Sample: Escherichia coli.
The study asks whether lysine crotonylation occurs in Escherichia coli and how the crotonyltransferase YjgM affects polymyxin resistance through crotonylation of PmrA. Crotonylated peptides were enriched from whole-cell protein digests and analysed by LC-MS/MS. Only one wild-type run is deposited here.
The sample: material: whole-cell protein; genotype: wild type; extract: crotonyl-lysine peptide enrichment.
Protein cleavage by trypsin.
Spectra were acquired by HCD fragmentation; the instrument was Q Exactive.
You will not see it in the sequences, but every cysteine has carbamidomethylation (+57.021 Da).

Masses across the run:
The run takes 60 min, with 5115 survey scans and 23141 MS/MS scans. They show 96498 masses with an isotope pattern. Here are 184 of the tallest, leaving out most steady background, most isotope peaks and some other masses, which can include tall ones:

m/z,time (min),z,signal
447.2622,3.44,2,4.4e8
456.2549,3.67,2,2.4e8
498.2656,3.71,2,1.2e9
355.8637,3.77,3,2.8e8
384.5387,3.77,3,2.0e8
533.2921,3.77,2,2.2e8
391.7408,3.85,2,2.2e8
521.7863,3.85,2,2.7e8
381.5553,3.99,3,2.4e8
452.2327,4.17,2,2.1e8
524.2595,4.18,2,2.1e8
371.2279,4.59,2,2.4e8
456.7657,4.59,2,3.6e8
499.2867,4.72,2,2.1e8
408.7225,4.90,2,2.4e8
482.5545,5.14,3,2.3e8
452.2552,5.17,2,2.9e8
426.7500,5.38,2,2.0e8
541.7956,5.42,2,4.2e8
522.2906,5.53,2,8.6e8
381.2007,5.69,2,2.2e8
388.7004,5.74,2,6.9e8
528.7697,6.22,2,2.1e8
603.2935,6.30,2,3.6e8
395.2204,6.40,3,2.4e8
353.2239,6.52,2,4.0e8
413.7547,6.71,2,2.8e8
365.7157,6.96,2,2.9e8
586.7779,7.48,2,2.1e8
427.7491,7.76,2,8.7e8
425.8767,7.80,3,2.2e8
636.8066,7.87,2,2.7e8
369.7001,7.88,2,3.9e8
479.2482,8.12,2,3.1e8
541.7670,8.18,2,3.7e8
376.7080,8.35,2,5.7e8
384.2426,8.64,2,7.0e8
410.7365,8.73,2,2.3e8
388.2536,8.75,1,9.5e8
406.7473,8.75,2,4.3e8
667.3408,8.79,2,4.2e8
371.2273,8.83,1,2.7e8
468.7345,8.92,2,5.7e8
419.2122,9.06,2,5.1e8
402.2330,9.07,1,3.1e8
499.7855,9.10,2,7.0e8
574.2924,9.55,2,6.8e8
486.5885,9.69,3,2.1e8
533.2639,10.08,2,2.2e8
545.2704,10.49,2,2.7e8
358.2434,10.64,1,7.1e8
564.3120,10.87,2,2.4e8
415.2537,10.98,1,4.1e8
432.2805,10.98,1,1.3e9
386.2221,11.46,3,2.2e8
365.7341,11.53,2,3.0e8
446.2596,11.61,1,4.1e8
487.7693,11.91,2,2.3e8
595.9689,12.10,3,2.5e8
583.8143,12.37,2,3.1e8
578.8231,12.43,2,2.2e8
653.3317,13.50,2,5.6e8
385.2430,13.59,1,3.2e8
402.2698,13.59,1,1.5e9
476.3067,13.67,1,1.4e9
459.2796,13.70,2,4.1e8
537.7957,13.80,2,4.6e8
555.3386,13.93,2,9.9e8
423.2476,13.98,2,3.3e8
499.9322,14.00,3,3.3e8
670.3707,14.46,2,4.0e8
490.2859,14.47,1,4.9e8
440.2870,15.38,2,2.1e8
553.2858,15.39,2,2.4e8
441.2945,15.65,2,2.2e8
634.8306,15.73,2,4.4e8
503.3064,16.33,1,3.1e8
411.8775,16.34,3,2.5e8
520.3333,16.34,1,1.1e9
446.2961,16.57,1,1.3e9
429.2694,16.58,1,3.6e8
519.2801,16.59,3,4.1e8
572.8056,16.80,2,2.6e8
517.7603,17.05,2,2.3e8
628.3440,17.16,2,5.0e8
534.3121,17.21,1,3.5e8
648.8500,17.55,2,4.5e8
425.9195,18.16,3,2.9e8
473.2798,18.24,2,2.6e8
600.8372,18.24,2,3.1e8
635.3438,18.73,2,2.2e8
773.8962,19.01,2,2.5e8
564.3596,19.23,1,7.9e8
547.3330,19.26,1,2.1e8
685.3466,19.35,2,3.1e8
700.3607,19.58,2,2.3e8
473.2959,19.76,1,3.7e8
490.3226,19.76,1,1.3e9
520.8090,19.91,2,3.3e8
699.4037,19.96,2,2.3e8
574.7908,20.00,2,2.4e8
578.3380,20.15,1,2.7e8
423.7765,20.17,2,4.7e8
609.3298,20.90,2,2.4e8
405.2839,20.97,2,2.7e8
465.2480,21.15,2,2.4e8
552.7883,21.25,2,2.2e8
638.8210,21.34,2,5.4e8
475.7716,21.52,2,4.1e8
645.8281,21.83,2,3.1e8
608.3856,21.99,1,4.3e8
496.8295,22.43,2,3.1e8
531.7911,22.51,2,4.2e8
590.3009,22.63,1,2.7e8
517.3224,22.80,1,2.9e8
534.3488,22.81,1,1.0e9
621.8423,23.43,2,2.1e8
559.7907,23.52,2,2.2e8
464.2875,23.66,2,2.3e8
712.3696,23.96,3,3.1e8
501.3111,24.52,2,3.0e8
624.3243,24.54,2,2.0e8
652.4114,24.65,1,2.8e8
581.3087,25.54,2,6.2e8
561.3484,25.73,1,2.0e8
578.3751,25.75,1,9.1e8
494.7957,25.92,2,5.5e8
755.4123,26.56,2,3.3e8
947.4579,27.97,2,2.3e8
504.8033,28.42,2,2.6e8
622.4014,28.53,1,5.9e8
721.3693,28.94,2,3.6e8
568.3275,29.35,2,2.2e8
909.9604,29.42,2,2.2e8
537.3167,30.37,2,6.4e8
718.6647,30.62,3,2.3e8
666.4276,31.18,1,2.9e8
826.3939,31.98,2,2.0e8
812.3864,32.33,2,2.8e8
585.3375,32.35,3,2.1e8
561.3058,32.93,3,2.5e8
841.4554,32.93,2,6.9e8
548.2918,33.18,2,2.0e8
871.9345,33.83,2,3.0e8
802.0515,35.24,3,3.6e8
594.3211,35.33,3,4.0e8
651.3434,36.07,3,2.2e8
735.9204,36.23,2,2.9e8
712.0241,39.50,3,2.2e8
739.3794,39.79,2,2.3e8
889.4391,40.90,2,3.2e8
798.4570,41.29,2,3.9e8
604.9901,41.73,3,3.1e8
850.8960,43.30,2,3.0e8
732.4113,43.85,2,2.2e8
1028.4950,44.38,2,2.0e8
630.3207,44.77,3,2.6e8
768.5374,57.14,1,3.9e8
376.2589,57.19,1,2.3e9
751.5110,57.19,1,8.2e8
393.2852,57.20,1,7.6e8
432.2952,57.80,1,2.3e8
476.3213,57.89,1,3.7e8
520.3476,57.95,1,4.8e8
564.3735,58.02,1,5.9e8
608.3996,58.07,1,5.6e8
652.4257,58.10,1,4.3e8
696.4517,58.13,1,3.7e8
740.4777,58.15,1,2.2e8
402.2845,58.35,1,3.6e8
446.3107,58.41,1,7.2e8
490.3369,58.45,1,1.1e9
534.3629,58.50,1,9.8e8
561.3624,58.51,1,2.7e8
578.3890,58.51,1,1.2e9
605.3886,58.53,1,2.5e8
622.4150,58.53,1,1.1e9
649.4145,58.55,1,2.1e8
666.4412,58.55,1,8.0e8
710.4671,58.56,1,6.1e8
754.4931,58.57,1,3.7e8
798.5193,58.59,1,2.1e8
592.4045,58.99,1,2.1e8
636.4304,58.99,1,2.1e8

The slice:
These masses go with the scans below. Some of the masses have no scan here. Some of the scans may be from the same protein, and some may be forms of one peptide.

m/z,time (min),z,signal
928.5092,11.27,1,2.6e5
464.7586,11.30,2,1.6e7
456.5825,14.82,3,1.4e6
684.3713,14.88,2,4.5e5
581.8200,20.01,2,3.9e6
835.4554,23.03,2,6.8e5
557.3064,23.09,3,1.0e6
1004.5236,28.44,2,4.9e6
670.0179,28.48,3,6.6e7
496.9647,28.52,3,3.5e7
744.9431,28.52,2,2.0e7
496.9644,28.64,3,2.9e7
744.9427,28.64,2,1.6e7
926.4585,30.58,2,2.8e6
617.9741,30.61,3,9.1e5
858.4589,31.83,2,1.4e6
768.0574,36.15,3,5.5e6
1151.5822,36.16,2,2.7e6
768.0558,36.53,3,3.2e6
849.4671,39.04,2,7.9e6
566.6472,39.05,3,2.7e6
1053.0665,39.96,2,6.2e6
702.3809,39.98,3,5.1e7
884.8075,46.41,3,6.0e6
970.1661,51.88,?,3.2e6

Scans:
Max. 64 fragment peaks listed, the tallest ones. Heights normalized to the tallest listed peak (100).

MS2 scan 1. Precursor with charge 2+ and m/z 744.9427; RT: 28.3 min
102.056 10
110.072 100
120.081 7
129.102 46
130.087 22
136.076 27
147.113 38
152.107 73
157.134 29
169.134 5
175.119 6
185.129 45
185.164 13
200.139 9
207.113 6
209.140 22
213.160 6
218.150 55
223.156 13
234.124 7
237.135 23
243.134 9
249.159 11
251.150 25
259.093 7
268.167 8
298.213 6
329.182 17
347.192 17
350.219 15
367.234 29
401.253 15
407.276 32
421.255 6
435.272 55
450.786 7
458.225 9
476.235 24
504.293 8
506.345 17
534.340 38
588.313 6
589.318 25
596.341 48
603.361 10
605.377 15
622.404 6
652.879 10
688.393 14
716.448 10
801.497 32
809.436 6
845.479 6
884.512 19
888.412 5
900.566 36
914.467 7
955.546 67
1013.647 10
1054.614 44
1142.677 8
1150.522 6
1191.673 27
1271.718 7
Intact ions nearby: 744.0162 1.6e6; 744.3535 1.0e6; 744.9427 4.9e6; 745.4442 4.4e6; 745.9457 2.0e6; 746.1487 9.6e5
Annotation: 102.056 is immonium E | 110.072 is immonium H | 129.102 is y1-H2O+ | 130.087 is y1-NH3+ | 147.113 is y1+ | 157.134 is a2+ | 185.129 is b2+ | 185.164 is int(VI-CO) | 200.139 is y2-H2O+ | 209.140 is int(HV-CO) | 213.160 is int(VI) | 218.150 is y2+ | 223.156 is int(LH-CO) | 237.135 is int(HV) | 243.134 is int(IE) | 251.150 is int(LH) | 259.093 is int(EE) | 268.167 is int(AK(cr)) | 298.213 is b3+ | 329.182 is y3-H2O+ | 347.192 is y3+ | 350.219 is int(LHV) | 367.234 is int(VAK(cr)) | 401.253 is b7++ | 407.276 is a4+ | 421.255 is int(LHVA) | 435.272 is b4+ | 450.786 is b8++ | 458.225 is y4-H2O+ | 476.235 is y4+ | 504.293 is int(HVAK(cr)) | 506.345 is a5+ | 534.340 is b5+ | 589.318 is y5+ | 596.341 is y10++ | 605.377 is b6+ | 652.879 is y11++ | 688.393 is y6+ | 801.497 is b7+ | 884.512 is y7+ | 900.566 is b8+ | 955.546 is y8+ | 1013.647 is b9+ | 1054.614 is y9+ | 1191.673 is y10+
Best candidate: ALLHVAK(cr)VIEEAK, probability 0.99

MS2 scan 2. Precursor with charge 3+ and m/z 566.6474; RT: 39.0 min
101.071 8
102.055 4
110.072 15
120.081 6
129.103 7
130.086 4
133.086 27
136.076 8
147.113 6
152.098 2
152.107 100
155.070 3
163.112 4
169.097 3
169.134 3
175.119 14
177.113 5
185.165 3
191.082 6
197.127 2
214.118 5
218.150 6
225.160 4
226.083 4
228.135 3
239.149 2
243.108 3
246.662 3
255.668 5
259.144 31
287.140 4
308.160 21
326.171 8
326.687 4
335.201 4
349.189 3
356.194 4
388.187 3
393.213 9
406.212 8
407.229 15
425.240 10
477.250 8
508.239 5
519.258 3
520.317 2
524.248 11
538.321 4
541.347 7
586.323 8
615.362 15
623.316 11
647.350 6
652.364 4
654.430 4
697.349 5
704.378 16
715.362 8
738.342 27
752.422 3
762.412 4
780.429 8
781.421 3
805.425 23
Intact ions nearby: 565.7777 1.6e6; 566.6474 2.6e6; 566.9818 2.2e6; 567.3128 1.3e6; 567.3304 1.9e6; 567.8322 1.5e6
Annotation: 101.071 is immonium Q | 102.055 is a1+ | 129.103 is y1-H2O+ | 130.086 is y1-NH3+ | 147.113 is y1+ | 218.150 is y2+ | 228.135 is int(GGL) | 308.160 is b2-H2O+ | 326.171 is b2+ | 326.687 is b5++ | 349.189 is y3+ | 356.194 is int(INQ) | 406.212 is y4+ | 407.229 is b3-H2O+ | 425.240 is b3+ | 477.250 is y5+ | 520.317 is b4-H2O+ | 538.321 is b4+ | 647.350 is y7+ | 652.364 is b5+ | 704.378 is y8+ | 762.412 is b6-H2O+ | 780.429 is b6+ | 805.425 is y9+
Best candidate: EK(cr)VINQLTGGLAGMAK, probability 0.99

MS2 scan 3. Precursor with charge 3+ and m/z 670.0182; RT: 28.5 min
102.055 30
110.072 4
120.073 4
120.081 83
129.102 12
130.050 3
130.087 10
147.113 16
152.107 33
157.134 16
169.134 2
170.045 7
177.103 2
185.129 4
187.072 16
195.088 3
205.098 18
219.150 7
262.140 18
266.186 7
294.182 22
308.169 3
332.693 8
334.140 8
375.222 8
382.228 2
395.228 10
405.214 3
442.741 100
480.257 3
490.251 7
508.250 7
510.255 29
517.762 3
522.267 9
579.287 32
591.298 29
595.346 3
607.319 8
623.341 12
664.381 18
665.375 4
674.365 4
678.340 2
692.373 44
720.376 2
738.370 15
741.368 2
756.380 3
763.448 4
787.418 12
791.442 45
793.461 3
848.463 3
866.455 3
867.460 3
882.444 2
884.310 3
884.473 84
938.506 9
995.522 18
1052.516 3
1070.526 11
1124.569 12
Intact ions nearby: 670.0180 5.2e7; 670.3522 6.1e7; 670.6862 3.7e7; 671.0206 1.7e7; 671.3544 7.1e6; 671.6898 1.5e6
Annotation: 102.055 is immonium E | 110.072 is immonium H | 120.081 is immonium F | 129.102 is y1-H2O+ | 130.087 is y1-NH3+ | 147.113 is y1+ | 157.134 is a2+ | 177.103 is int(FG-CO) | 185.129 is b2+ | 187.072 is int(GE) | 195.088 is int(HG) | 205.098 is int(FG) | 262.140 is y2+ | 266.186 is int(PK(cr)-CO) | 294.182 is int(PK(cr)) | 308.169 is int(HGI) | 334.140 is int(FGE) | 375.222 is y3+ | 395.228 is int(PK(cr)T) | 442.741 is y7++ | 490.251 is y4+ | 510.255 is int(PK(cr)TD) | 522.267 is b5+ | 579.287 is b6+ | 591.298 is y5+ | 623.341 is int(PK(cr)TDI) | 664.381 is a7+ | 674.365 is b7-H2O+ | 692.373 is b7+ | 738.370 is int(PK(cr)TDID) | 763.448 is a8+ | 787.418 is y6+ | 791.442 is b8+ | 866.455 is y7-H2O+ | 867.460 is y7-H2O+ iso1 | 884.473 is y7+ | 938.506 is b9+ | 995.522 is b10+ | 1052.516 is y9-H2O+ | 1070.526 is y9+ | 1124.569 is b11+
Best candidate: ALAEHGIVFGEPK(cr)TDIDK, probability 0.99

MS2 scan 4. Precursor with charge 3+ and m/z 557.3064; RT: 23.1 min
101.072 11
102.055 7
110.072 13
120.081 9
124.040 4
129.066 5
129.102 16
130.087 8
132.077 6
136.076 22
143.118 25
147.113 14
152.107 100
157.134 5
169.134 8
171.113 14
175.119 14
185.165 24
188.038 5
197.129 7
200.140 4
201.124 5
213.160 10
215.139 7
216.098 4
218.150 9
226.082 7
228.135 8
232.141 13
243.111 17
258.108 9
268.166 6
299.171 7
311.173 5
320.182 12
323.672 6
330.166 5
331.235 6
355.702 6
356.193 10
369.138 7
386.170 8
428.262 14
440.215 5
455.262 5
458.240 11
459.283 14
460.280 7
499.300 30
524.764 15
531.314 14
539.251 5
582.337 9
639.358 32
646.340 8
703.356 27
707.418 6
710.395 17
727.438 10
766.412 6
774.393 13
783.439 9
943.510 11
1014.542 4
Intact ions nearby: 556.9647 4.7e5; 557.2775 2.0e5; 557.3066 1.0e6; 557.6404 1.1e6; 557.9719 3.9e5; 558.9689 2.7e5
Annotation: 101.072 is immonium Q | 175.119 is y1+ | 185.165 is a2+ | 213.160 is b2+ | 216.098 is int(TGG) | 228.135 is int(GGL) | 232.141 is y2+ | 299.171 is int(GGLA) | 323.672 is y5++ | 356.193 is int(INQ) | 428.262 is y3+ | 455.262 is b4+ | 499.300 is y4+ | 582.337 is y5-CH4SO+ | 639.358 is y6-CH4SO+ | 646.340 is y5+ | 703.356 is y6+ | 710.395 is y7-CH4SO+ | 766.412 is b8-NH3+ | 774.393 is y7+ | 783.439 is b8+
Best candidate: VINQLTGGLAGM(ox)AK(cr)GR, probability 0.99

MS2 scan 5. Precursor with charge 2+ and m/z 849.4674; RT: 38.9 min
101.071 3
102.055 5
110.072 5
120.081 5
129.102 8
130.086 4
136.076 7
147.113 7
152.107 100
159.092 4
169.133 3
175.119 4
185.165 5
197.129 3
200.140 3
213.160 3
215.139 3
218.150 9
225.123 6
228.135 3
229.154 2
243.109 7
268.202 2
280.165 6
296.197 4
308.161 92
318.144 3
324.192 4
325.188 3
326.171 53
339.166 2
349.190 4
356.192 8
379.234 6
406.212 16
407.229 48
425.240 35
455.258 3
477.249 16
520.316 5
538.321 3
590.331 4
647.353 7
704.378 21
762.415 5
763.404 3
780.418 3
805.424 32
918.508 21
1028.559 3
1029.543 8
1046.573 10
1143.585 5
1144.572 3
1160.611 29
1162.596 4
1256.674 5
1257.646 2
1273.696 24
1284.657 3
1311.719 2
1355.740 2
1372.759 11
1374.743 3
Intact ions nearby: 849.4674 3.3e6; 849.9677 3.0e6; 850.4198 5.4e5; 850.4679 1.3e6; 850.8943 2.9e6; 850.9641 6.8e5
The same neutral mass as scan 2, in a different charge state and at about the same time. The peaks in common include that scan's y1+, y2+, y3+, y4+, y5+, y7+, y8+ and y9+.
Annotation: 101.071 is immonium Q | 102.055 is a1+ | 129.102 is y1-H2O+ | 130.086 is y1-NH3+ | 147.113 is y1+ | 185.165 is int(VI-CO) | 197.129 is int(LT-H2O) | 200.140 is y2-H2O+ | 213.160 is int(VI) | 215.139 is int(LT) | 218.150 is y2+ | 228.135 is int(IN) | 243.109 is int(NQ) | 268.202 is int(K(cr)V-CO) | 296.197 is int(K(cr)V) | 308.161 is b2-H2O+ | 326.171 is b2+ | 349.190 is y3+ | 356.192 is int(INQ) | 406.212 is y4+ | 407.229 is b3-H2O+ | 425.240 is b3+ | 477.249 is y5+ | 520.316 is b4-H2O+ | 538.321 is b4+ | 590.331 is y6+ | 647.353 is y7+ | 704.378 is y8+ | 762.415 is b6-H2O+ | 763.404 is b6-NH3+ | 780.418 is b6+ | 805.424 is y9+ | 918.508 is y10+ | 1028.559 is y11-H2O+ | 1029.543 is y11-NH3+ | 1046.573 is y11+ | 1143.585 is y12-NH3+ | 1160.611 is y12+ | 1256.674 is y13-NH3+ | 1273.696 is y13+ | 1355.740 is y14-NH3+ | 1372.759 is y14+
Best candidate: EK(cr)VINQLTGGLAGMAK, probability 0.99

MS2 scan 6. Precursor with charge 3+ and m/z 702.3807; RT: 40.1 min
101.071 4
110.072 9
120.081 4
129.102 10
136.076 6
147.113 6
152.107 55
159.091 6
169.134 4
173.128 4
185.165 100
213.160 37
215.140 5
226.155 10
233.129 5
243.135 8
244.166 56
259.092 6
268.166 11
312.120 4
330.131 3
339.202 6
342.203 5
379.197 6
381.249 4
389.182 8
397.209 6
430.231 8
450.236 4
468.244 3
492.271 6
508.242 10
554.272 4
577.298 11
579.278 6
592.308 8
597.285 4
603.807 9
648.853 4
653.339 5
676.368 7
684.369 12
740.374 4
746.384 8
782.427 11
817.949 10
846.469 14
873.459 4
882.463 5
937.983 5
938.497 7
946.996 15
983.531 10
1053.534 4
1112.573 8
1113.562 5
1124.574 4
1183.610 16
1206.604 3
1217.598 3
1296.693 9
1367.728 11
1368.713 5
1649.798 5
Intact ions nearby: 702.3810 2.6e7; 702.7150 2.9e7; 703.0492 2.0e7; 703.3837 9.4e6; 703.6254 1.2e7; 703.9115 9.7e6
Annotation: 110.072 is immonium H | 120.081 is immonium F | 129.102 is y1-H2O+ | 147.113 is y1+ | 185.165 is a2+ | 213.160 is b2+ | 215.140 is int(IE-CO) | 226.155 is y2-H2O+ | 243.135 is int(IE) | 244.166 is y2+ | 259.092 is int(EE) | 268.166 is int(AK(cr)) | 312.120 is int(EEA-H2O) | 330.131 is int(EEA) | 339.202 is int(AK(cr)A) | 342.203 is b3+ | 379.197 is int(EAK(cr)-H2O) | 381.249 is int(K(cr)AL) | 397.209 is int(EAK(cr)) | 430.231 is y4+ | 468.244 is int(EAK(cr)A) | 492.271 is y9++ | 577.298 is y5+ | 592.308 is y11++ | 648.853 is y12++ | 676.368 is y6+ | 684.369 is y13++ | 782.427 is y14++ | 817.949 is y15++ | 846.469 is y8+ | 873.459 is y16-H2O++ | 882.463 is y16++ | 937.983 is y17-H2O++ | 946.996 is y17++ | 983.531 is y9+ | 1112.573 is y10+ | 1183.610 is y11+ | 1296.693 is y12+ | 1367.728 is y13+
Best candidate: VIEEAK(cr)ALAEHGIVFGEPK, probability 0.99

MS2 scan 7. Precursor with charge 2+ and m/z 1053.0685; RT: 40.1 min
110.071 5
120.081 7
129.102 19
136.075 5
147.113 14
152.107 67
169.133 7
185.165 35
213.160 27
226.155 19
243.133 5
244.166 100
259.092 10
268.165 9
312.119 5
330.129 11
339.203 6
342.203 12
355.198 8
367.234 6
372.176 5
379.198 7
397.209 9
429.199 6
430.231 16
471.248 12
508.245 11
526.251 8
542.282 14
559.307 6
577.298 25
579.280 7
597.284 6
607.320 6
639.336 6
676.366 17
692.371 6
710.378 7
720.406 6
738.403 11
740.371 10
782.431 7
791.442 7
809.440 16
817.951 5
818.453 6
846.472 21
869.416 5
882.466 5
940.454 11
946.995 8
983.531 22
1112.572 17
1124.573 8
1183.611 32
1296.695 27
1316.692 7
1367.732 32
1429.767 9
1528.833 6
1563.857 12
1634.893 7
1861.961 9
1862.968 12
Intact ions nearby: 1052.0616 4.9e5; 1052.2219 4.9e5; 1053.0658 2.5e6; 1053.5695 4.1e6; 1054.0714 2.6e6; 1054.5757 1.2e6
Same neutral mass as scan 6, at another charge and at about the same time. Shared peaks include scan 6's y10+, y11+, y12+, y13+, y14++, y15++, y16++ and y17++.
Annotation: 110.071 is immonium H | 120.081 is immonium F | 129.102 is y1-H2O+ | 147.113 is y1+ | 185.165 is a2+ | 213.160 is b2+ | 226.155 is y2-H2O+ | 243.133 is int(IE) | 244.166 is y2+ | 259.092 is int(EE) | 268.165 is int(AK(cr)) | 312.119 is int(EEA-H2O) | 330.129 is int(EEA) | 339.203 is int(AK(cr)A) | 342.203 is b3+ | 355.198 is y3-H2O+ | 372.176 is int(IEE) | 379.198 is int(EAK(cr)-H2O) | 397.209 is int(EAK(cr)) | 430.231 is y4+ | 471.248 is b4+ | 526.251 is int(EEAK(cr)) | 542.282 is b5+ | 577.298 is y5+ | 676.366 is y6+ | 738.403 is b6+ | 782.431 is y14++ | 809.440 is b7+ | 817.951 is y15++ | 818.453 is y15++ iso1 | 846.472 is y8+ | 882.466 is y16++ | 946.995 is y17++ | 983.531 is y9+ | 1112.572 is y10+ | 1183.611 is y11+ | 1296.695 is y12+ | 1316.692 is b12+ | 1367.732 is y13+ | 1429.767 is b13+ | 1528.833 is b14+ | 1563.857 is y14+ | 1634.893 is y15+ | 1861.961 is b17+ | 1862.968 is b17+ iso1
Best candidate: VIEEAK(cr)ALAEHGIVFGEPK, probability 0.99

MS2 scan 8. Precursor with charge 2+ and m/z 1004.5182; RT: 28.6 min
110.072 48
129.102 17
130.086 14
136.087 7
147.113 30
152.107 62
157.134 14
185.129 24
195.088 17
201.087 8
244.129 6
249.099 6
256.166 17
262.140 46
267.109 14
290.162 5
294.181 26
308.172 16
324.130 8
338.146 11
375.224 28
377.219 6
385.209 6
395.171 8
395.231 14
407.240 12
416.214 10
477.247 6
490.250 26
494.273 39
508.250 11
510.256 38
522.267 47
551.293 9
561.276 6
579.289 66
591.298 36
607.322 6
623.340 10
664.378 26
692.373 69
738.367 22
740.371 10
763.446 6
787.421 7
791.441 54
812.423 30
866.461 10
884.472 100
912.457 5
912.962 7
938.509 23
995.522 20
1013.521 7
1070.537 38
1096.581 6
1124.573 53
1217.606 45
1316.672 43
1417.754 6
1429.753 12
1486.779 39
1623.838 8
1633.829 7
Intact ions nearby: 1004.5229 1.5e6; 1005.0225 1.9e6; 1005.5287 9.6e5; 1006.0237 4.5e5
Same neutral mass as scan 3, at another charge and at about the same time. Recurring here: that scan's y1+, y2+, y3+, y4+, y5+, y6+, y7+ and y9+.
Annotation: 110.072 is immonium H | 129.102 is y1-H2O+ | 130.086 is y1-NH3+ | 147.113 is y1+ | 157.134 is a2+ | 185.129 is b2+ | 195.088 is int(HG) | 201.087 is int(AE) | 244.129 is y2-H2O+ | 249.099 is int(EH-H2O) | 256.166 is b3+ | 262.140 is y2+ | 267.109 is int(EH) | 294.181 is int(PK(cr)) | 308.172 is int(HGI) | 324.130 is int(EHG) | 338.146 is int(AEH) | 375.224 is y3+ | 377.219 is int(PK(cr)T-H2O) | 385.209 is b4+ | 395.171 is int(AEHG) | 395.231 is int(PK(cr)T) | 407.240 is int(HGIV) | 490.250 is y4+ | 494.273 is a5+ | 510.256 is int(PK(cr)TD) | 522.267 is b5+ | 551.293 is a6+ | 561.276 is b6-H2O+ | 579.289 is b6+ | 591.298 is y5+ | 623.340 is int(PK(cr)TDI) | 664.378 is a7+ | 692.373 is b7+ | 738.367 is int(PK(cr)TDID) | 763.446 is a8+ | 787.421 is y6+ | 791.441 is b8+ | 812.423 is y14++ | 866.461 is y7-H2O+ | 884.472 is y7+ | 912.457 is y16++ | 912.962 is y16++ iso1 | 938.509 is b9+ | 995.522 is b10+ | 1013.521 is y8+ | 1070.537 is y9+ | 1096.581 is a11+ | 1124.573 is b11+ | 1217.606 is y10+ | 1316.672 is y11+ | 1417.754 is b13+ | 1429.753 is y12+ | 1486.779 is y13+ | 1623.838 is y14+ | 1633.829 is b15+
Best candidate: ALAEHGIVFGEPK(cr)TDIDK, probability 0.90

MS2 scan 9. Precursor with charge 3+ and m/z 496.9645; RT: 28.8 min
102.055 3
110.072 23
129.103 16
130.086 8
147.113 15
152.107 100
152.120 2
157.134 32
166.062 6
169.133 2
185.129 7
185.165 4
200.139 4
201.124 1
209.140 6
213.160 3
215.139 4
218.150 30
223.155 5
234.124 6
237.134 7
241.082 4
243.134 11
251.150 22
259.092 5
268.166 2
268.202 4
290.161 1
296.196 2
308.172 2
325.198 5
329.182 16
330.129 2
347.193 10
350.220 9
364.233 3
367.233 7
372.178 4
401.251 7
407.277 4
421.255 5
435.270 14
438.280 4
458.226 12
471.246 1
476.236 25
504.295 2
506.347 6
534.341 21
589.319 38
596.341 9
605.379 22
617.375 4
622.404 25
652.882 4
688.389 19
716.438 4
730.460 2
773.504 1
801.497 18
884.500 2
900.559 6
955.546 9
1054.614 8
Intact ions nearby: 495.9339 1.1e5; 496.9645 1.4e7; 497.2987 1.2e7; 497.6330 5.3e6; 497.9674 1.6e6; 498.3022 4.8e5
Same neutral mass as scan 1, at another charge and at about the same time. Shared peaks include scan 1's y3+, y4+, y5+, y6+, y8+, y9+, y10++ and y11++.
Annotation: 102.055 is immonium E | 110.072 is immonium H | 129.103 is y1-H2O+ | 130.086 is y1-NH3+ | 147.113 is y1+ | 157.134 is a2+ | 185.129 is b2+ | 185.165 is int(VI-CO) | 200.139 is y2-H2O+ | 201.124 is y2-NH3+ | 209.140 is int(HV-CO) | 213.160 is int(VI) | 215.139 is int(IE-CO) | 218.150 is y2+ | 223.155 is int(LH-CO) | 237.134 is int(HV) | 241.082 is int(EE-H2O) | 243.134 is int(IE) | 251.150 is int(LH) | 259.092 is int(EE) | 268.166 is int(AK(cr)) | 268.202 is int(K(cr)V-CO) | 296.196 is int(K(cr)V) | 308.172 is int(HVA) | 329.182 is y3-H2O+ | 330.129 is int(EEA) | 347.193 is y3+ | 350.220 is int(LHV) | 364.233 is int(LLH) | 367.233 is int(VAK(cr)) | 372.178 is int(IEE) | 401.251 is b7++ | 407.277 is a4+ | 421.255 is int(LHVA) | 435.270 is b4+ | 458.226 is y4-H2O+ | 471.246 is int(VIEE) | 476.236 is y4+ | 504.295 is int(HVAK(cr)) | 506.347 is a5+ | 534.341 is b5+ | 589.319 is y5+ | 596.341 is y10++ | 605.379 is b6+ | 652.882 is y11++ | 688.389 is y6+ | 773.504 is a7+ | 801.497 is b7+ | 900.559 is b8+ | 955.546 is y8+ | 1054.614 is y9+
Best candidate: ALLHVAK(cr)VIEEAK, probability 0.99

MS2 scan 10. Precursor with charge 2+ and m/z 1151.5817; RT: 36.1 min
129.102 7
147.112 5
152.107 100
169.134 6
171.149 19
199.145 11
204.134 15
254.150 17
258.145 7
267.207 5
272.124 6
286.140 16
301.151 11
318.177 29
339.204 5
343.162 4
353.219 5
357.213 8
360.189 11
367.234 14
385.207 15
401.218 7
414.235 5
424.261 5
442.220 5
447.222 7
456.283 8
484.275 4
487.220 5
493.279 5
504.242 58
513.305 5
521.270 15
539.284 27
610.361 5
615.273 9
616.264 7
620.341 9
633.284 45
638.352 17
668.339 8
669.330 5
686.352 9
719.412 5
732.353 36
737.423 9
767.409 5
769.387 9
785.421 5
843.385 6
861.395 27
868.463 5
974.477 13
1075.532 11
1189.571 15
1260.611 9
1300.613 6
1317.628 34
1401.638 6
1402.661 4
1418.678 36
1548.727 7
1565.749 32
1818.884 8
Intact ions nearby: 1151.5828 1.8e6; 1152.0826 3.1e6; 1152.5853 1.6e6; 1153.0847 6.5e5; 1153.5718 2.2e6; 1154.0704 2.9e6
Annotation: 129.102 is y1-H2O+ | 147.112 is y1+ | 171.149 is a2+ | 199.145 is b2+ | 204.134 is y2+ | 254.150 is int(GK(cr)) | 272.124 is int(VN(deam)G) | 286.140 is int(N(deam)GL) | 301.151 is y3-NH3+ | 318.177 is y3+ | 343.162 is int(N(deam)GLG) | 367.234 is int(LGK(cr)) | 385.207 is int(VN(deam)GL) | 401.218 is int(GK(cr)F) | 447.222 is y4+ | 456.283 is a5+ | 484.275 is b5+ | 487.220 is y5-NH3+ | 504.242 is y5+ | 615.273 is y6-H2O+ | 616.264 is y6-NH3+ | 633.284 is y6+ | 719.412 is b7-H2O+ | 732.353 is y7+ | 737.423 is b7+ | 843.385 is y8-H2O+ | 861.395 is y8+ | 974.477 is y9+ | 1075.532 is y10+ | 1189.571 is y11+ | 1260.611 is y12+ | 1300.613 is y13-NH3+ | 1317.628 is y13+ | 1401.638 is y14-NH3+ | 1418.678 is y14+ | 1548.727 is y15-NH3+ | 1565.749 is y15+ | 1818.884 is y17+
Best candidate: VVN(deam)GLGK(cr)FTGANTLEVEGENGK, probability 0.90

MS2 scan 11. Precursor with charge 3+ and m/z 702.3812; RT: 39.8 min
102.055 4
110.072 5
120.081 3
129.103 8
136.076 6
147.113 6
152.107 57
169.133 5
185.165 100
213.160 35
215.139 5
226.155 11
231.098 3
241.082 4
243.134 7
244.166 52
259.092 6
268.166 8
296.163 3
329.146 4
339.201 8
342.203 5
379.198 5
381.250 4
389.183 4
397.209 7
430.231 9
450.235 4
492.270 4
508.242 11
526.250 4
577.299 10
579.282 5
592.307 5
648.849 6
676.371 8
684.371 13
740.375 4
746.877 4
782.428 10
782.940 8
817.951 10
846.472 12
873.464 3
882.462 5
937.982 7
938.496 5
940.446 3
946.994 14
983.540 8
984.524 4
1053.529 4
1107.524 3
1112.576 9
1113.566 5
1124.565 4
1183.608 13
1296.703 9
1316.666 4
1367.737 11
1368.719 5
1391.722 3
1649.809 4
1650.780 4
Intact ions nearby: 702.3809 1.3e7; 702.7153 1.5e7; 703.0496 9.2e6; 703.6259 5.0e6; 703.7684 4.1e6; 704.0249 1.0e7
Same neutral mass as scan 7, in a different charge state and at about the same time. The peaks in common include scan 7's y10+, y11+, y12+, y13+, y14++, y15++, y16++ and y17++.
Annotation: 102.055 is immonium E | 110.072 is immonium H | 120.081 is immonium F | 129.103 is y1-H2O+ | 147.113 is y1+ | 185.165 is a2+ | 213.160 is b2+ | 215.139 is int(IE-CO) | 226.155 is y2-H2O+ | 231.098 is int(EE-CO) | 241.082 is int(EE-H2O) | 243.134 is int(IE) | 244.166 is y2+ | 259.092 is int(EE) | 268.166 is int(AK(cr)) | 339.201 is int(AK(cr)A) | 342.203 is b3+ | 379.198 is int(EAK(cr)-H2O) | 381.250 is int(K(cr)AL) | 397.209 is int(EAK(cr)) | 430.231 is y4+ | 492.270 is y9++ | 526.250 is int(EEAK(cr)) | 577.299 is y5+ | 592.307 is y11++ | 648.849 is y12++ | 676.371 is y6+ | 684.371 is y13++ | 782.428 is y14++ | 817.951 is y15++ | 846.472 is y8+ | 873.464 is y16-H2O++ | 882.462 is y16++ | 937.982 is y17-H2O++ | 946.994 is y17++ | 983.540 is y9+ | 1112.576 is y10+ | 1183.608 is y11+ | 1296.703 is y12+ | 1367.737 is y13+
Best candidate: VIEEAK(cr)ALAEHGIVFGEPK, probability 0.99

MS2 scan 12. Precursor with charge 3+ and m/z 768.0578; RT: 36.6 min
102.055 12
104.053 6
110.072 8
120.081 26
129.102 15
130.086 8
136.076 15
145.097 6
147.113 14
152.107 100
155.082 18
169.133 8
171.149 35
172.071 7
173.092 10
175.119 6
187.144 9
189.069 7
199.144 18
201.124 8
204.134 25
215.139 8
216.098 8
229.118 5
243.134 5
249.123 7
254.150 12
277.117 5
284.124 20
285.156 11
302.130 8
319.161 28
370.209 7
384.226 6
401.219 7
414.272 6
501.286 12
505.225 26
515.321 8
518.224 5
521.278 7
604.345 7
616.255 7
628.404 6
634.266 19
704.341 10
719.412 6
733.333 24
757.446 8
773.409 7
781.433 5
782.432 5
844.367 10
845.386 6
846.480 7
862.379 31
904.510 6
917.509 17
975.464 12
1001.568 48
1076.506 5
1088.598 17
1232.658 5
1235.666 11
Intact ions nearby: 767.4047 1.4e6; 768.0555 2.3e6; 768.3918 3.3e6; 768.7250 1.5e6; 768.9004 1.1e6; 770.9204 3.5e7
Annotation: 102.055 is immonium E | 120.081 is immonium F | 129.102 is y1-H2O+ | 130.086 is y1-NH3+ | 147.113 is y1+ | 171.149 is a2+ | 199.144 is b2+ | 204.134 is y2+ | 285.156 is int(NGL) | 319.161 is y3+ | 370.209 is b4+ | 384.226 is int(VNGL) | 401.219 is int(GK(cr)F) | 505.225 is y5+ | 616.255 is y6-H2O+ | 634.266 is y6+ | 719.412 is b7-NH3+ | 733.333 is y7+ | 844.367 is y8-H2O+ | 862.379 is y8+ | 975.464 is y9+ | 1076.506 is y10+
Best candidate: VVNGLGK(cr)FTGANTLEVEGEN(deam)GK, probability 0.40; or something unlisted, probability 0.60

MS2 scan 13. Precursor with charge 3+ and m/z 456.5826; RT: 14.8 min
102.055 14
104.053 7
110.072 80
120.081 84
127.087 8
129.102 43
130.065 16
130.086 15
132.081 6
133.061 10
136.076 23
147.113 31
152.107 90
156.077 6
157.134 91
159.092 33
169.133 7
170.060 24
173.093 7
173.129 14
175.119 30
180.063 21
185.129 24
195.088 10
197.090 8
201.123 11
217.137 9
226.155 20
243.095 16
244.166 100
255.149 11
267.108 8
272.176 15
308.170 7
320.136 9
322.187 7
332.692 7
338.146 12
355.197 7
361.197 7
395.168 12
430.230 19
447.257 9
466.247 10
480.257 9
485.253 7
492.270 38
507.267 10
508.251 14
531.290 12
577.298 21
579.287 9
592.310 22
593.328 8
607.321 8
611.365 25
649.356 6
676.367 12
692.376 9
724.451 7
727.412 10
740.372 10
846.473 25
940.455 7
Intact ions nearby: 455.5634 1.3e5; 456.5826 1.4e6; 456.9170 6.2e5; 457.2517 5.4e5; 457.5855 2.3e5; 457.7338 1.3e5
Compared with scan 8, the neutral mass is about 640.30 Da lighter. Shared peaks include scan 8's b2+, b6+, b7+ and y1+. Shifted by that mass, divided by the ion's charge: that scan's y9+ to 430.230 (y4+ here), y10+ to 577.298 (y5+ here), y11+ to 676.367 (y6+ here), y13+ to 846.473 (y8+ here), y14++ to 492.270 (y9++ here).
Annotation: 102.055 is immonium E | 110.072 is immonium H | 120.081 is immonium F | 129.102 is y1-H2O+ | 130.086 is y1-NH3+ | 147.113 is y1+ | 157.134 is a2+ | 185.129 is b2+ | 195.088 is int(HG) | 226.155 is y2-H2O+ | 244.166 is y2+ | 267.108 is int(EH) | 308.170 is int(HGI) | 320.136 is int(AEH-H2O) | 338.146 is int(AEH) | 355.197 is y3-H2O+ | 395.168 is int(AEHG) | 430.230 is y4+ | 492.270 is y9++ | 577.298 is y5+ | 579.287 is b6+ | 592.310 is y11++ | 676.367 is y6+ | 692.376 is b7+ | 846.473 is y8+
Best candidate: ALAEHGIVFGEPK, probability 0.99

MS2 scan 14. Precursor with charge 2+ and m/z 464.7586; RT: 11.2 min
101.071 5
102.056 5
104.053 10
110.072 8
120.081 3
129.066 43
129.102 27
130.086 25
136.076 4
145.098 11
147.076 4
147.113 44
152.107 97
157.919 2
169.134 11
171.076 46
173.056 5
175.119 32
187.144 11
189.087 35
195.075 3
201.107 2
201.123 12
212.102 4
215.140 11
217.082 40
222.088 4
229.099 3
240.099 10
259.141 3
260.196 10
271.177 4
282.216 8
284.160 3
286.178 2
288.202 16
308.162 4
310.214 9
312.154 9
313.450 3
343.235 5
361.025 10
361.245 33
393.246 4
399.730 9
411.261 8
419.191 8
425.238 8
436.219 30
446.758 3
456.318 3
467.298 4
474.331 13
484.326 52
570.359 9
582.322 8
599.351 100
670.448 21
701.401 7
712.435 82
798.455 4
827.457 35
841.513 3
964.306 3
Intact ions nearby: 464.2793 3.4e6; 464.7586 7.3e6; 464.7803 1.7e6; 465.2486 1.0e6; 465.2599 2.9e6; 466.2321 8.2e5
Annotation: 175.119 is y1+ | 189.087 is a2+ | 217.082 is b2+ | 271.177 is y2-NH3+ | 288.202 is y2+ | 312.154 is b3-H2O+ | 425.238 is int(IDK(cr)) | 467.298 is y3-NH3+ | 484.326 is y3+ | 582.322 is y4-NH3+ | 599.351 is y4+ | 712.435 is y5+ | 827.457 is y6+
Best candidate: TDIDK(cr)IR, probability 0.99

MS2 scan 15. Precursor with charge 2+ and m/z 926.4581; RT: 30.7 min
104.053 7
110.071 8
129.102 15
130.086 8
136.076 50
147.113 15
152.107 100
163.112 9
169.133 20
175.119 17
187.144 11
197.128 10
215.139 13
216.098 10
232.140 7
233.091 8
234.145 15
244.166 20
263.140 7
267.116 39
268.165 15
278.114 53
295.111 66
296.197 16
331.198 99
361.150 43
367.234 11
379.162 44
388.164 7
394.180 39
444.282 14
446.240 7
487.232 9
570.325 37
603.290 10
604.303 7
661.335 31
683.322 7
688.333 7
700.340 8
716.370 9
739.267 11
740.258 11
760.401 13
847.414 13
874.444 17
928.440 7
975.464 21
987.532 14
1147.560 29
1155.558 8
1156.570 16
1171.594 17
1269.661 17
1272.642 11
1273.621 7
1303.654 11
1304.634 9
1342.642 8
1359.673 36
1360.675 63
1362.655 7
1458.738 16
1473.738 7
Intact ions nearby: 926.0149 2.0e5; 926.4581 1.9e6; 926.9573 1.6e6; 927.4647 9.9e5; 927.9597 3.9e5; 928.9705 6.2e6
Annotation: 129.102 is y1-H2O+ | 130.086 is y1-NH3+ | 136.076 is immonium Y | 147.113 is y1+ | 187.144 is int(TL-CO) | 197.128 is int(TL-H2O) | 215.139 is int(TL) | 216.098 is int(NT) | 234.145 is y2+ | 278.114 is b2+ | 331.198 is y3+ | 361.150 is b3-H2O+ | 379.162 is b3+ | 388.164 is int(CLN) | 444.282 is y4+ | 487.232 is int(VCLN) | 661.335 is y6+ | 688.333 is b7-NH3+ | 760.401 is y7+ | 874.444 is y8+ | 987.532 is y9+ | 1147.560 is y10+ | 1303.654 is y12+ | 1360.675 is y13+
Best candidate: YNTLGGVCLNVGCIPSK, probability 0.99

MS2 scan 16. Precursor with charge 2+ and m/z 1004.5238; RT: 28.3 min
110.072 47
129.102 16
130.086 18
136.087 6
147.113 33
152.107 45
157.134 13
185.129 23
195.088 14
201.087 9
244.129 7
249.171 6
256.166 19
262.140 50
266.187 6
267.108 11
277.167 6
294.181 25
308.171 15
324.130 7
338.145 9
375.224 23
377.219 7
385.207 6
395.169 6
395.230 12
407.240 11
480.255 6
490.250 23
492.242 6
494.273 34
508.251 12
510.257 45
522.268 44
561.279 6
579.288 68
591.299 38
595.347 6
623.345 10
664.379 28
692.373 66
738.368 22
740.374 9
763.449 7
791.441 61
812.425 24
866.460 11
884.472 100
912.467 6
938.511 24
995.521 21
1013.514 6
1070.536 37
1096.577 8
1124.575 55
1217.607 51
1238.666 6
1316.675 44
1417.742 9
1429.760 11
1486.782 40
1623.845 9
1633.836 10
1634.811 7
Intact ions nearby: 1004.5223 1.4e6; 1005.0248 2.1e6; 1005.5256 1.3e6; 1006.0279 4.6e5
Same neutral mass as scan 3, at another charge and at about the same time. Shared peaks include that scan's b11+, y1+, y2+, y3+, y4+, y5+, y7+ and y9+.
Annotation: 110.072 is immonium H | 129.102 is y1-H2O+ | 130.086 is y1-NH3+ | 147.113 is y1+ | 157.134 is a2+ | 185.129 is b2+ | 195.088 is int(HG) | 201.087 is int(AE) | 244.129 is y2-H2O+ | 256.166 is b3+ | 262.140 is y2+ | 266.187 is int(PK(cr)-CO) | 267.108 is int(EH) | 294.181 is int(PK(cr)) | 308.171 is int(HGI) | 324.130 is int(EHG) | 338.145 is int(AEH) | 375.224 is y3+ | 377.219 is int(PK(cr)T-H2O) | 385.207 is b4+ | 395.169 is int(AEHG) | 395.230 is int(PK(cr)T) | 407.240 is int(HGIV) | 490.250 is y4+ | 494.273 is a5+ | 510.257 is int(PK(cr)TD) | 522.268 is b5+ | 561.279 is b6-H2O+ | 579.288 is b6+ | 591.299 is y5+ | 623.345 is int(PK(cr)TDI) | 664.379 is a7+ | 692.373 is b7+ | 738.368 is int(PK(cr)TDID) | 763.449 is a8+ | 791.441 is b8+ | 812.425 is y14++ | 866.460 is y7-H2O+ | 884.472 is y7+ | 912.467 is y16++ | 938.511 is b9+ | 1013.514 is y8+ | 1070.536 is y9+ | 1096.577 is a11+ | 1124.575 is b11+ | 1217.607 is y10+ | 1316.675 is y11+ | 1417.742 is b13+ | 1429.760 is y12+ | 1486.782 is y13+ | 1623.845 is y14+ | 1633.836 is b15+
Best candidate: ALAEHGIVFGEPK(cr)TDIDK, probability 0.99

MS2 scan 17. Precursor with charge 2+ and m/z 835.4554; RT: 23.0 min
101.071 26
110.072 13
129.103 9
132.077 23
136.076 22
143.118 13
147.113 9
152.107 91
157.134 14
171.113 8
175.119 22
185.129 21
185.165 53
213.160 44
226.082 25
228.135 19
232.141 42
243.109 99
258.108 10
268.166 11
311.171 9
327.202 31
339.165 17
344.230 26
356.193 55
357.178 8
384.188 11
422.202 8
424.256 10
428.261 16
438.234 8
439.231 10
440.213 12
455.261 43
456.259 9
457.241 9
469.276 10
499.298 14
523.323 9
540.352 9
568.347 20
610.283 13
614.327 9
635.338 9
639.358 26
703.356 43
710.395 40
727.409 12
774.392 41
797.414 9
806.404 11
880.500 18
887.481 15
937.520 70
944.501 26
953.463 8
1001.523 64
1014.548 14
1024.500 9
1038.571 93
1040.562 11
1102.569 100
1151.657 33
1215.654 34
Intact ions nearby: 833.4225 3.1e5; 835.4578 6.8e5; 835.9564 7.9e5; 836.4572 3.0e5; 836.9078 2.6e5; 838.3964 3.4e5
Same neutral mass as scan 4, at another charge and at about the same time. Shared peaks include that scan's b2+, b4+, y1+, y2+, y3+, y4+, y6+ and y7+.
Annotation: 101.071 is immonium Q | 175.119 is y1+ | 185.165 is a2+ | 213.160 is b2+ | 228.135 is int(GGL) | 232.141 is y2+ | 327.202 is b3+ | 356.193 is int(INQ) | 428.261 is y3+ | 438.234 is b4-NH3+ | 455.261 is b4+ | 457.241 is int(NQLT) | 469.276 is int(INQL) | 499.298 is y4+ | 540.352 is a5+ | 568.347 is b5+ | 639.358 is y6-CH4SO+ | 703.356 is y6+ | 710.395 is y7-CH4SO+ | 774.392 is y7+ | 880.500 is y9-CH4SO+ | 887.481 is y8+ | 937.520 is y10-CH4SO+ | 944.501 is y9+ | 1001.523 is y10+ | 1038.571 is y11-CH4SO+ | 1102.569 is y11+ | 1151.657 is y12-CH4SO+ | 1215.654 is y12+
Best candidate: VINQLTGGLAGM(ox)AK(cr)GR, probability 0.99

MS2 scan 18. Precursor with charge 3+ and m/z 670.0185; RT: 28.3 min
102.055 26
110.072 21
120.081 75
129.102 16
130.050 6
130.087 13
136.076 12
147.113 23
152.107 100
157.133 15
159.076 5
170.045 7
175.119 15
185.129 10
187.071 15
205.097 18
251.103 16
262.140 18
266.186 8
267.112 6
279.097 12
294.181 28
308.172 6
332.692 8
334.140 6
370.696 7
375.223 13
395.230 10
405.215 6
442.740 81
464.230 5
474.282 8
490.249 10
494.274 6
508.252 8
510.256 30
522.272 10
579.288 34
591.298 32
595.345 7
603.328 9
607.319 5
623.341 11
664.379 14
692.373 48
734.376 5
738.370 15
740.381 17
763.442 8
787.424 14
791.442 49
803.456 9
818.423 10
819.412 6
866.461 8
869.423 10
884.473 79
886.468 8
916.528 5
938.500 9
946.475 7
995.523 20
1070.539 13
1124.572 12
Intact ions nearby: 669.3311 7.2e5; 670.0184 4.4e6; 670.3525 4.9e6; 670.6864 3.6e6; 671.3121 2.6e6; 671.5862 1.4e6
The same neutral mass as scan 16, in a different charge state and at about the same time. Shared peaks include scan 16's b11+, y1+, y2+, y3+, y4+, y5+, y7+ and y9+.
Annotation: 102.055 is immonium E | 110.072 is immonium H | 120.081 is immonium F | 129.102 is y1-H2O+ | 130.087 is y1-NH3+ | 147.113 is y1+ | 157.133 is a2+ | 159.076 is int(GE-CO) | 185.129 is b2+ | 187.071 is int(GE) | 205.097 is int(FG) | 262.140 is y2+ | 266.186 is int(PK(cr)-CO) | 294.181 is int(PK(cr)) | 308.172 is int(HGI) | 334.140 is int(FGE) | 375.223 is y3+ | 395.230 is int(PK(cr)T) | 442.740 is y7++ | 490.249 is y4+ | 494.274 is a5+ | 510.256 is int(PK(cr)TD) | 522.272 is b5+ | 579.288 is b6+ | 591.298 is y5+ | 623.341 is int(PK(cr)TDI) | 664.379 is a7+ | 692.373 is b7+ | 738.370 is int(PK(cr)TDID) | 763.442 is a8+ | 787.424 is y6+ | 791.442 is b8+ | 866.461 is y7-H2O+ | 884.473 is y7+ | 938.500 is b9+ | 995.523 is b10+ | 1070.539 is y9+ | 1124.572 is b11+
Best candidate: ALAEHGIVFGEPK(cr)TDIDK, probability 0.99

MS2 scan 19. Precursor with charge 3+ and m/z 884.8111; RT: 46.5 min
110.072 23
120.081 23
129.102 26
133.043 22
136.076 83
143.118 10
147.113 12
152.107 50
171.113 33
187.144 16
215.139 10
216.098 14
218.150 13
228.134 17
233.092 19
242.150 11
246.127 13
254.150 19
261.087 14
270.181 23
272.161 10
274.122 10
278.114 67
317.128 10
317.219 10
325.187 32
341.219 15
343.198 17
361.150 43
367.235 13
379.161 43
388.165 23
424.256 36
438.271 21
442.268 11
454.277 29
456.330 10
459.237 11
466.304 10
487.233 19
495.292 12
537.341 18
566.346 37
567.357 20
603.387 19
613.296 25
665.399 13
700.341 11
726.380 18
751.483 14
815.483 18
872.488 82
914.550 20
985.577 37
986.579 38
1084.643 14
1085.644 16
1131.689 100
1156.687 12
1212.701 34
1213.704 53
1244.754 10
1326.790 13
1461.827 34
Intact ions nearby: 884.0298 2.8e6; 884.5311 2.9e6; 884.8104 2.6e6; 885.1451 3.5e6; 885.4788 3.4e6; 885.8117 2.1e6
Against scan 15, the neutral mass is about 800.51 Da heavier. Shared peaks include that scan's b2+, b3+ and y1+. Moved by the same mass: scan 15's y3+ to 1131.689 (y10+ here), y6+ to 1461.827 (y13+ here).
Annotation: 110.072 is immonium H | 129.102 is y1-H2O+ | 133.043 is immonium C(cam) | 136.076 is immonium Y | 147.113 is y1+ | 218.150 is y2+ | 228.134 is int(LGG) | 254.150 is int(TLG-H2O) | 261.087 is b2-NH3+ | 272.161 is int(TLG) | 278.114 is b2+ | 317.128 is int(GVC) | 317.219 is y3+ | 361.150 is b3-H2O+ | 379.161 is b3+ | 388.165 is int(CLN) | 454.277 is y4+ | 487.233 is int(VCLN) | 566.346 is y10++ | 567.357 is y5+ | 751.483 is y7+ | 1131.689 is y10+ | 1461.827 is y13+
Best candidate: YNTLGGVCLNVGCIPSK(cr)ALLHVAK, probability 0.90

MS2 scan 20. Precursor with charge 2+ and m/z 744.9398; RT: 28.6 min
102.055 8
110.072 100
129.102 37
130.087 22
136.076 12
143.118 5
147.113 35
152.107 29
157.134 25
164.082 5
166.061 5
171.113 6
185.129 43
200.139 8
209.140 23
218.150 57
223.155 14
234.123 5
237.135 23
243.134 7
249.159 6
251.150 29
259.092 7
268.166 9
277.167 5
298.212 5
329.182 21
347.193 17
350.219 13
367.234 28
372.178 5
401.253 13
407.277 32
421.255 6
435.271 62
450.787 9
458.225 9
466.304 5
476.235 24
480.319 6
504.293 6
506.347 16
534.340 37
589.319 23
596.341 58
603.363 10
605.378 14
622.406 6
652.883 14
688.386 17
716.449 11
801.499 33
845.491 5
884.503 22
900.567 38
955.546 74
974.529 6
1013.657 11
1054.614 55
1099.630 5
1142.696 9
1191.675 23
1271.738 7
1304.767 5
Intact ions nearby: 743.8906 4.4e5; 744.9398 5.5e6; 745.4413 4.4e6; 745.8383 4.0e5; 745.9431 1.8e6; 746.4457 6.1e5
Same precursor as scan 1 and at about the same time. Shared peaks include that scan's y5+, y6+, y7+, y8+, y9+, y10+, y10++ and y11++.
Annotation: 102.055 is immonium E | 110.072 is immonium H | 129.102 is y1-H2O+ | 130.087 is y1-NH3+ | 143.118 is int(VA-CO) | 147.113 is y1+ | 157.134 is a2+ | 171.113 is int(VA) | 185.129 is b2+ | 200.139 is y2-H2O+ | 209.140 is int(HV-CO) | 218.150 is y2+ | 223.155 is int(LH-CO) | 237.135 is int(HV) | 243.134 is int(IE) | 251.150 is int(LH) | 259.092 is int(EE) | 268.166 is int(AK(cr)) | 298.212 is b3+ | 329.182 is y3-H2O+ | 347.193 is y3+ | 350.219 is int(LHV) | 367.234 is int(VAK(cr)) | 372.178 is int(IEE) | 401.253 is b7++ | 407.277 is a4+ | 421.255 is int(LHVA) | 435.271 is b4+ | 450.787 is b8++ | 458.225 is y4-H2O+ | 466.304 is int(VAK(cr)V) | 476.235 is y4+ | 480.319 is int(AK(cr)VI) | 504.293 is int(HVAK(cr)) | 506.347 is a5+ | 534.340 is b5+ | 589.319 is y5+ | 596.341 is y10++ | 605.378 is b6+ | 652.883 is y11++ | 688.386 is y6+ | 801.499 is b7+ | 884.503 is y7+ | 900.567 is b8+ | 955.546 is y8+ | 1013.657 is b9+ | 1054.614 is y9+ | 1142.696 is b10+ | 1191.675 is y10+ | 1271.738 is b11+ | 1304.767 is y11+
Best candidate: ALLHVAK(cr)VIEEAK, probability 0.99

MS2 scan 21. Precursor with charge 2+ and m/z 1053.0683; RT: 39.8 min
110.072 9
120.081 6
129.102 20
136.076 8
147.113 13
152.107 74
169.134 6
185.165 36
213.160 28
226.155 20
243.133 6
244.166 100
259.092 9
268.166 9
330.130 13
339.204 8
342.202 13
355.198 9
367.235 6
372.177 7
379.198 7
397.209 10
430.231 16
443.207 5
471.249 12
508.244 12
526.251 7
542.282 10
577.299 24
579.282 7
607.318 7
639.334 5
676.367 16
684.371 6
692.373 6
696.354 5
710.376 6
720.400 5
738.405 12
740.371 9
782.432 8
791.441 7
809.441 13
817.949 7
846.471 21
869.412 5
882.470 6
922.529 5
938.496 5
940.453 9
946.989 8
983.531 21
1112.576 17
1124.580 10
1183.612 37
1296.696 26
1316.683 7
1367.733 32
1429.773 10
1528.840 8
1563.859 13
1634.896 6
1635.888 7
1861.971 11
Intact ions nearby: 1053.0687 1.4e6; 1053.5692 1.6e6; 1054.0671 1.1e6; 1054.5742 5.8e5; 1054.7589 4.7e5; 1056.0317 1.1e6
The same neutral mass as scan 11, in a different charge state and at about the same time. Shared peaks include that scan's y11+, y12+, y13+, y13++, y14++, y15++, y16++ and y17++.
Annotation: 110.072 is immonium H | 120.081 is immonium F | 129.102 is y1-H2O+ | 147.113 is y1+ | 185.165 is a2+ | 213.160 is b2+ | 226.155 is y2-H2O+ | 243.133 is int(IE) | 244.166 is y2+ | 259.092 is int(EE) | 268.166 is int(AK(cr)) | 330.130 is int(EEA) | 339.204 is int(AK(cr)A) | 342.202 is b3+ | 355.198 is y3-H2O+ | 372.177 is int(IEE) | 379.198 is int(EAK(cr)-H2O) | 397.209 is int(EAK(cr)) | 430.231 is y4+ | 471.249 is b4+ | 526.251 is int(EEAK(cr)) | 542.282 is b5+ | 577.299 is y5+ | 676.367 is y6+ | 684.371 is y13++ | 720.400 is b6-H2O+ | 738.405 is b6+ | 782.432 is y14++ | 809.441 is b7+ | 817.949 is y15++ | 846.471 is y8+ | 882.470 is y16++ | 922.529 is b8+ | 946.989 is y17++ | 983.531 is y9+ | 1112.576 is y10+ | 1183.612 is y11+ | 1296.696 is y12+ | 1316.683 is b12+ | 1367.733 is y13+ | 1429.773 is b13+ | 1528.840 is b14+ | 1563.859 is y14+ | 1634.896 is y15+ | 1635.888 is y15+ iso1 | 1861.971 is b17+
Best candidate: VIEEAK(cr)ALAEHGIVFGEPK, probability 0.99

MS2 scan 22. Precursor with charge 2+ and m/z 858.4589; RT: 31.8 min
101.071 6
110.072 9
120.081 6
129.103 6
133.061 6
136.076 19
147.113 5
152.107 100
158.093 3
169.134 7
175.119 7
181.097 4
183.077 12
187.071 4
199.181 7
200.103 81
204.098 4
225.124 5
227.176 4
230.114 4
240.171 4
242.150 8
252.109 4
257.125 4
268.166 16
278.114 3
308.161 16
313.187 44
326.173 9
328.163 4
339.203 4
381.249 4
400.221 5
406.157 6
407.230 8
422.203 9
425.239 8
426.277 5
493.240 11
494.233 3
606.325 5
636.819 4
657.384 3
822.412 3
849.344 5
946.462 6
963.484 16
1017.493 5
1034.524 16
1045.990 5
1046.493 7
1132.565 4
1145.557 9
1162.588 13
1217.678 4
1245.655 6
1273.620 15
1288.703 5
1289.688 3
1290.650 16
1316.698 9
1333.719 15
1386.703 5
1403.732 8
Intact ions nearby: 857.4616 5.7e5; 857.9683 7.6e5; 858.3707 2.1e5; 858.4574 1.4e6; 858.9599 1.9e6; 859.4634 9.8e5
Annotation: 101.071 is immonium Q | 129.103 is y1-H2O+ | 147.113 is y1+ | 308.161 is b2-H2O+ | 326.173 is b2+ | 407.230 is b3-H2O+ | 422.203 is y4+ | 425.239 is b3+ | 493.240 is y5+ | 606.325 is y6+ | 1273.620 is y13-NH3+ | 1290.650 is y13+ | 1333.719 is b13-NH3+
Best candidate: EK(cr)VIN(deam)QLTGGLAGM(ox)AK as its M+1 isotope, probability 0.35; or something unlisted, probability 0.65

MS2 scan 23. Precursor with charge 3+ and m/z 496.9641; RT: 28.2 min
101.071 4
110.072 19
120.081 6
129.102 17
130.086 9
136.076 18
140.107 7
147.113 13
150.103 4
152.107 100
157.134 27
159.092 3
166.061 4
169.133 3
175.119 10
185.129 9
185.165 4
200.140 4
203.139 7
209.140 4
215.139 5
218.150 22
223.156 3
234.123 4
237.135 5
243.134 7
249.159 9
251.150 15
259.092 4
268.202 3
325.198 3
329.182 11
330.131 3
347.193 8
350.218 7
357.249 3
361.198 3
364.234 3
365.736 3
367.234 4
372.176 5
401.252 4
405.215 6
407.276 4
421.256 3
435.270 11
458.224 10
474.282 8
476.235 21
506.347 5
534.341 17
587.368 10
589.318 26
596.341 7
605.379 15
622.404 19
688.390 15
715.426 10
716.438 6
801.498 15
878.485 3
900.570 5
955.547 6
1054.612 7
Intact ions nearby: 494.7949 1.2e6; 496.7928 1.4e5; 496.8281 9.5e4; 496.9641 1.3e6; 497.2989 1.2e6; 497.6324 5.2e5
The same neutral mass as scan 1, at another charge and at about the same time. Shared peaks include scan 1's y2+, y3+, y4+, y5+, y6+, y8+, y9+ and y10++.
Annotation: 110.072 is immonium H | 129.102 is y1-H2O+ | 130.086 is y1-NH3+ | 147.113 is y1+ | 157.134 is a2+ | 185.129 is b2+ | 200.140 is y2-H2O+ | 209.140 is int(HV-CO) | 215.139 is int(IE-CO) | 218.150 is y2+ | 223.156 is int(LH-CO) | 237.135 is int(HV) | 243.134 is int(IE) | 251.150 is int(LH) | 259.092 is int(EE) | 329.182 is y3-H2O+ | 330.131 is int(EEA) | 347.193 is y3+ | 350.218 is int(LHV) | 364.234 is int(LLH) | 367.234 is int(VAK(cr)) | 372.176 is int(IEE) | 401.252 is b7++ | 407.276 is a4+ | 421.256 is int(LHVA) | 435.270 is b4+ | 458.224 is y4-H2O+ | 476.235 is y4+ | 506.347 is a5+ | 534.341 is b5+ | 587.368 is b6-H2O+ | 589.318 is y5+ | 596.341 is y10++ | 605.379 is b6+ | 688.390 is y6+ | 801.498 is b7+ | 900.570 is b8+ | 955.547 is y8+ | 1054.612 is y9+
Best candidate: ALLHVAK(cr)VIEEAK, probability 0.99

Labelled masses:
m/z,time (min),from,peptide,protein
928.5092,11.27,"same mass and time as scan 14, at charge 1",TDIDK(cr)IR,lpdA
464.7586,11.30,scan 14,TDIDK(cr)IR,lpdA
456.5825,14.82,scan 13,ALAEHGIVFGEPK,lpdA
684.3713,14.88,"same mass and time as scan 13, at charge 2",ALAEHGIVFGEPK,lpdA
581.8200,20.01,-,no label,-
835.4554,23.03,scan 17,VINQLTGGLAGM(ox)AK(cr)GR,lpdA
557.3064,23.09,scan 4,VINQLTGGLAGM(ox)AK(cr)GR,lpdA
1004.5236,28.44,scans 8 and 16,ALAEHGIVFGEPK(cr)TDIDK,lpdA
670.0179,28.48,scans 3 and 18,ALAEHGIVFGEPK(cr)TDIDK,lpdA
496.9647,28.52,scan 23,ALLHVAK(cr)VIEEAK,lpdA
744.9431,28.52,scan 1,ALLHVAK(cr)VIEEAK,lpdA
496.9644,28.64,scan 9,ALLHVAK(cr)VIEEAK,lpdA
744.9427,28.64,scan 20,ALLHVAK(cr)VIEEAK,lpdA
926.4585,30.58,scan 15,YNTLGGVCLNVGCIPSK,lpdA
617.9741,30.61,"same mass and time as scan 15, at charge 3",YNTLGGVCLNVGCIPSK,lpdA
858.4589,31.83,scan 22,EK(cr)VIN(deam)QLTGGLAGM(ox)AK as its M+1 isotope (only a guess),"lpdA, if the peptide is right"
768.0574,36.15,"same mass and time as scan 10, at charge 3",VVN(deam)GLGK(cr)FTGANTLEVEGENGK,lpdA
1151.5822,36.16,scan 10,VVN(deam)GLGK(cr)FTGANTLEVEGENGK,lpdA
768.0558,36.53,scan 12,VVNGLGK(cr)FTGANTLEVEGEN(deam)GK (only a guess),"lpdA, if the peptide is right"
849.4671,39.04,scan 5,EK(cr)VINQLTGGLAGMAK,lpdA
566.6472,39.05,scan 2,EK(cr)VINQLTGGLAGMAK,lpdA
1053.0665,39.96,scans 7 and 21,VIEEAK(cr)ALAEHGIVFGEPK,lpdA
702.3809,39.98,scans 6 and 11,VIEEAK(cr)ALAEHGIVFGEPK,lpdA
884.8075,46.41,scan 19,YNTLGGVCLNVGCIPSK(cr)ALLHVAK,lpdA
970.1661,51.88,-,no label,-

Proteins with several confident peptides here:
- Scans 1, 2, 3, 4, 5, 6, 7, 8, 9, 10, 11, 13, 14, 15, 16, 17, 18, 19, 20, 21 and 23: 10 peptides of Dihydrolipoyl dehydrogenase (lpdA, P0A9P2). These scans cover residues 38-87, 91-108 and 112-133 of its 474 residues. Scans 12 and 22 may belong here too.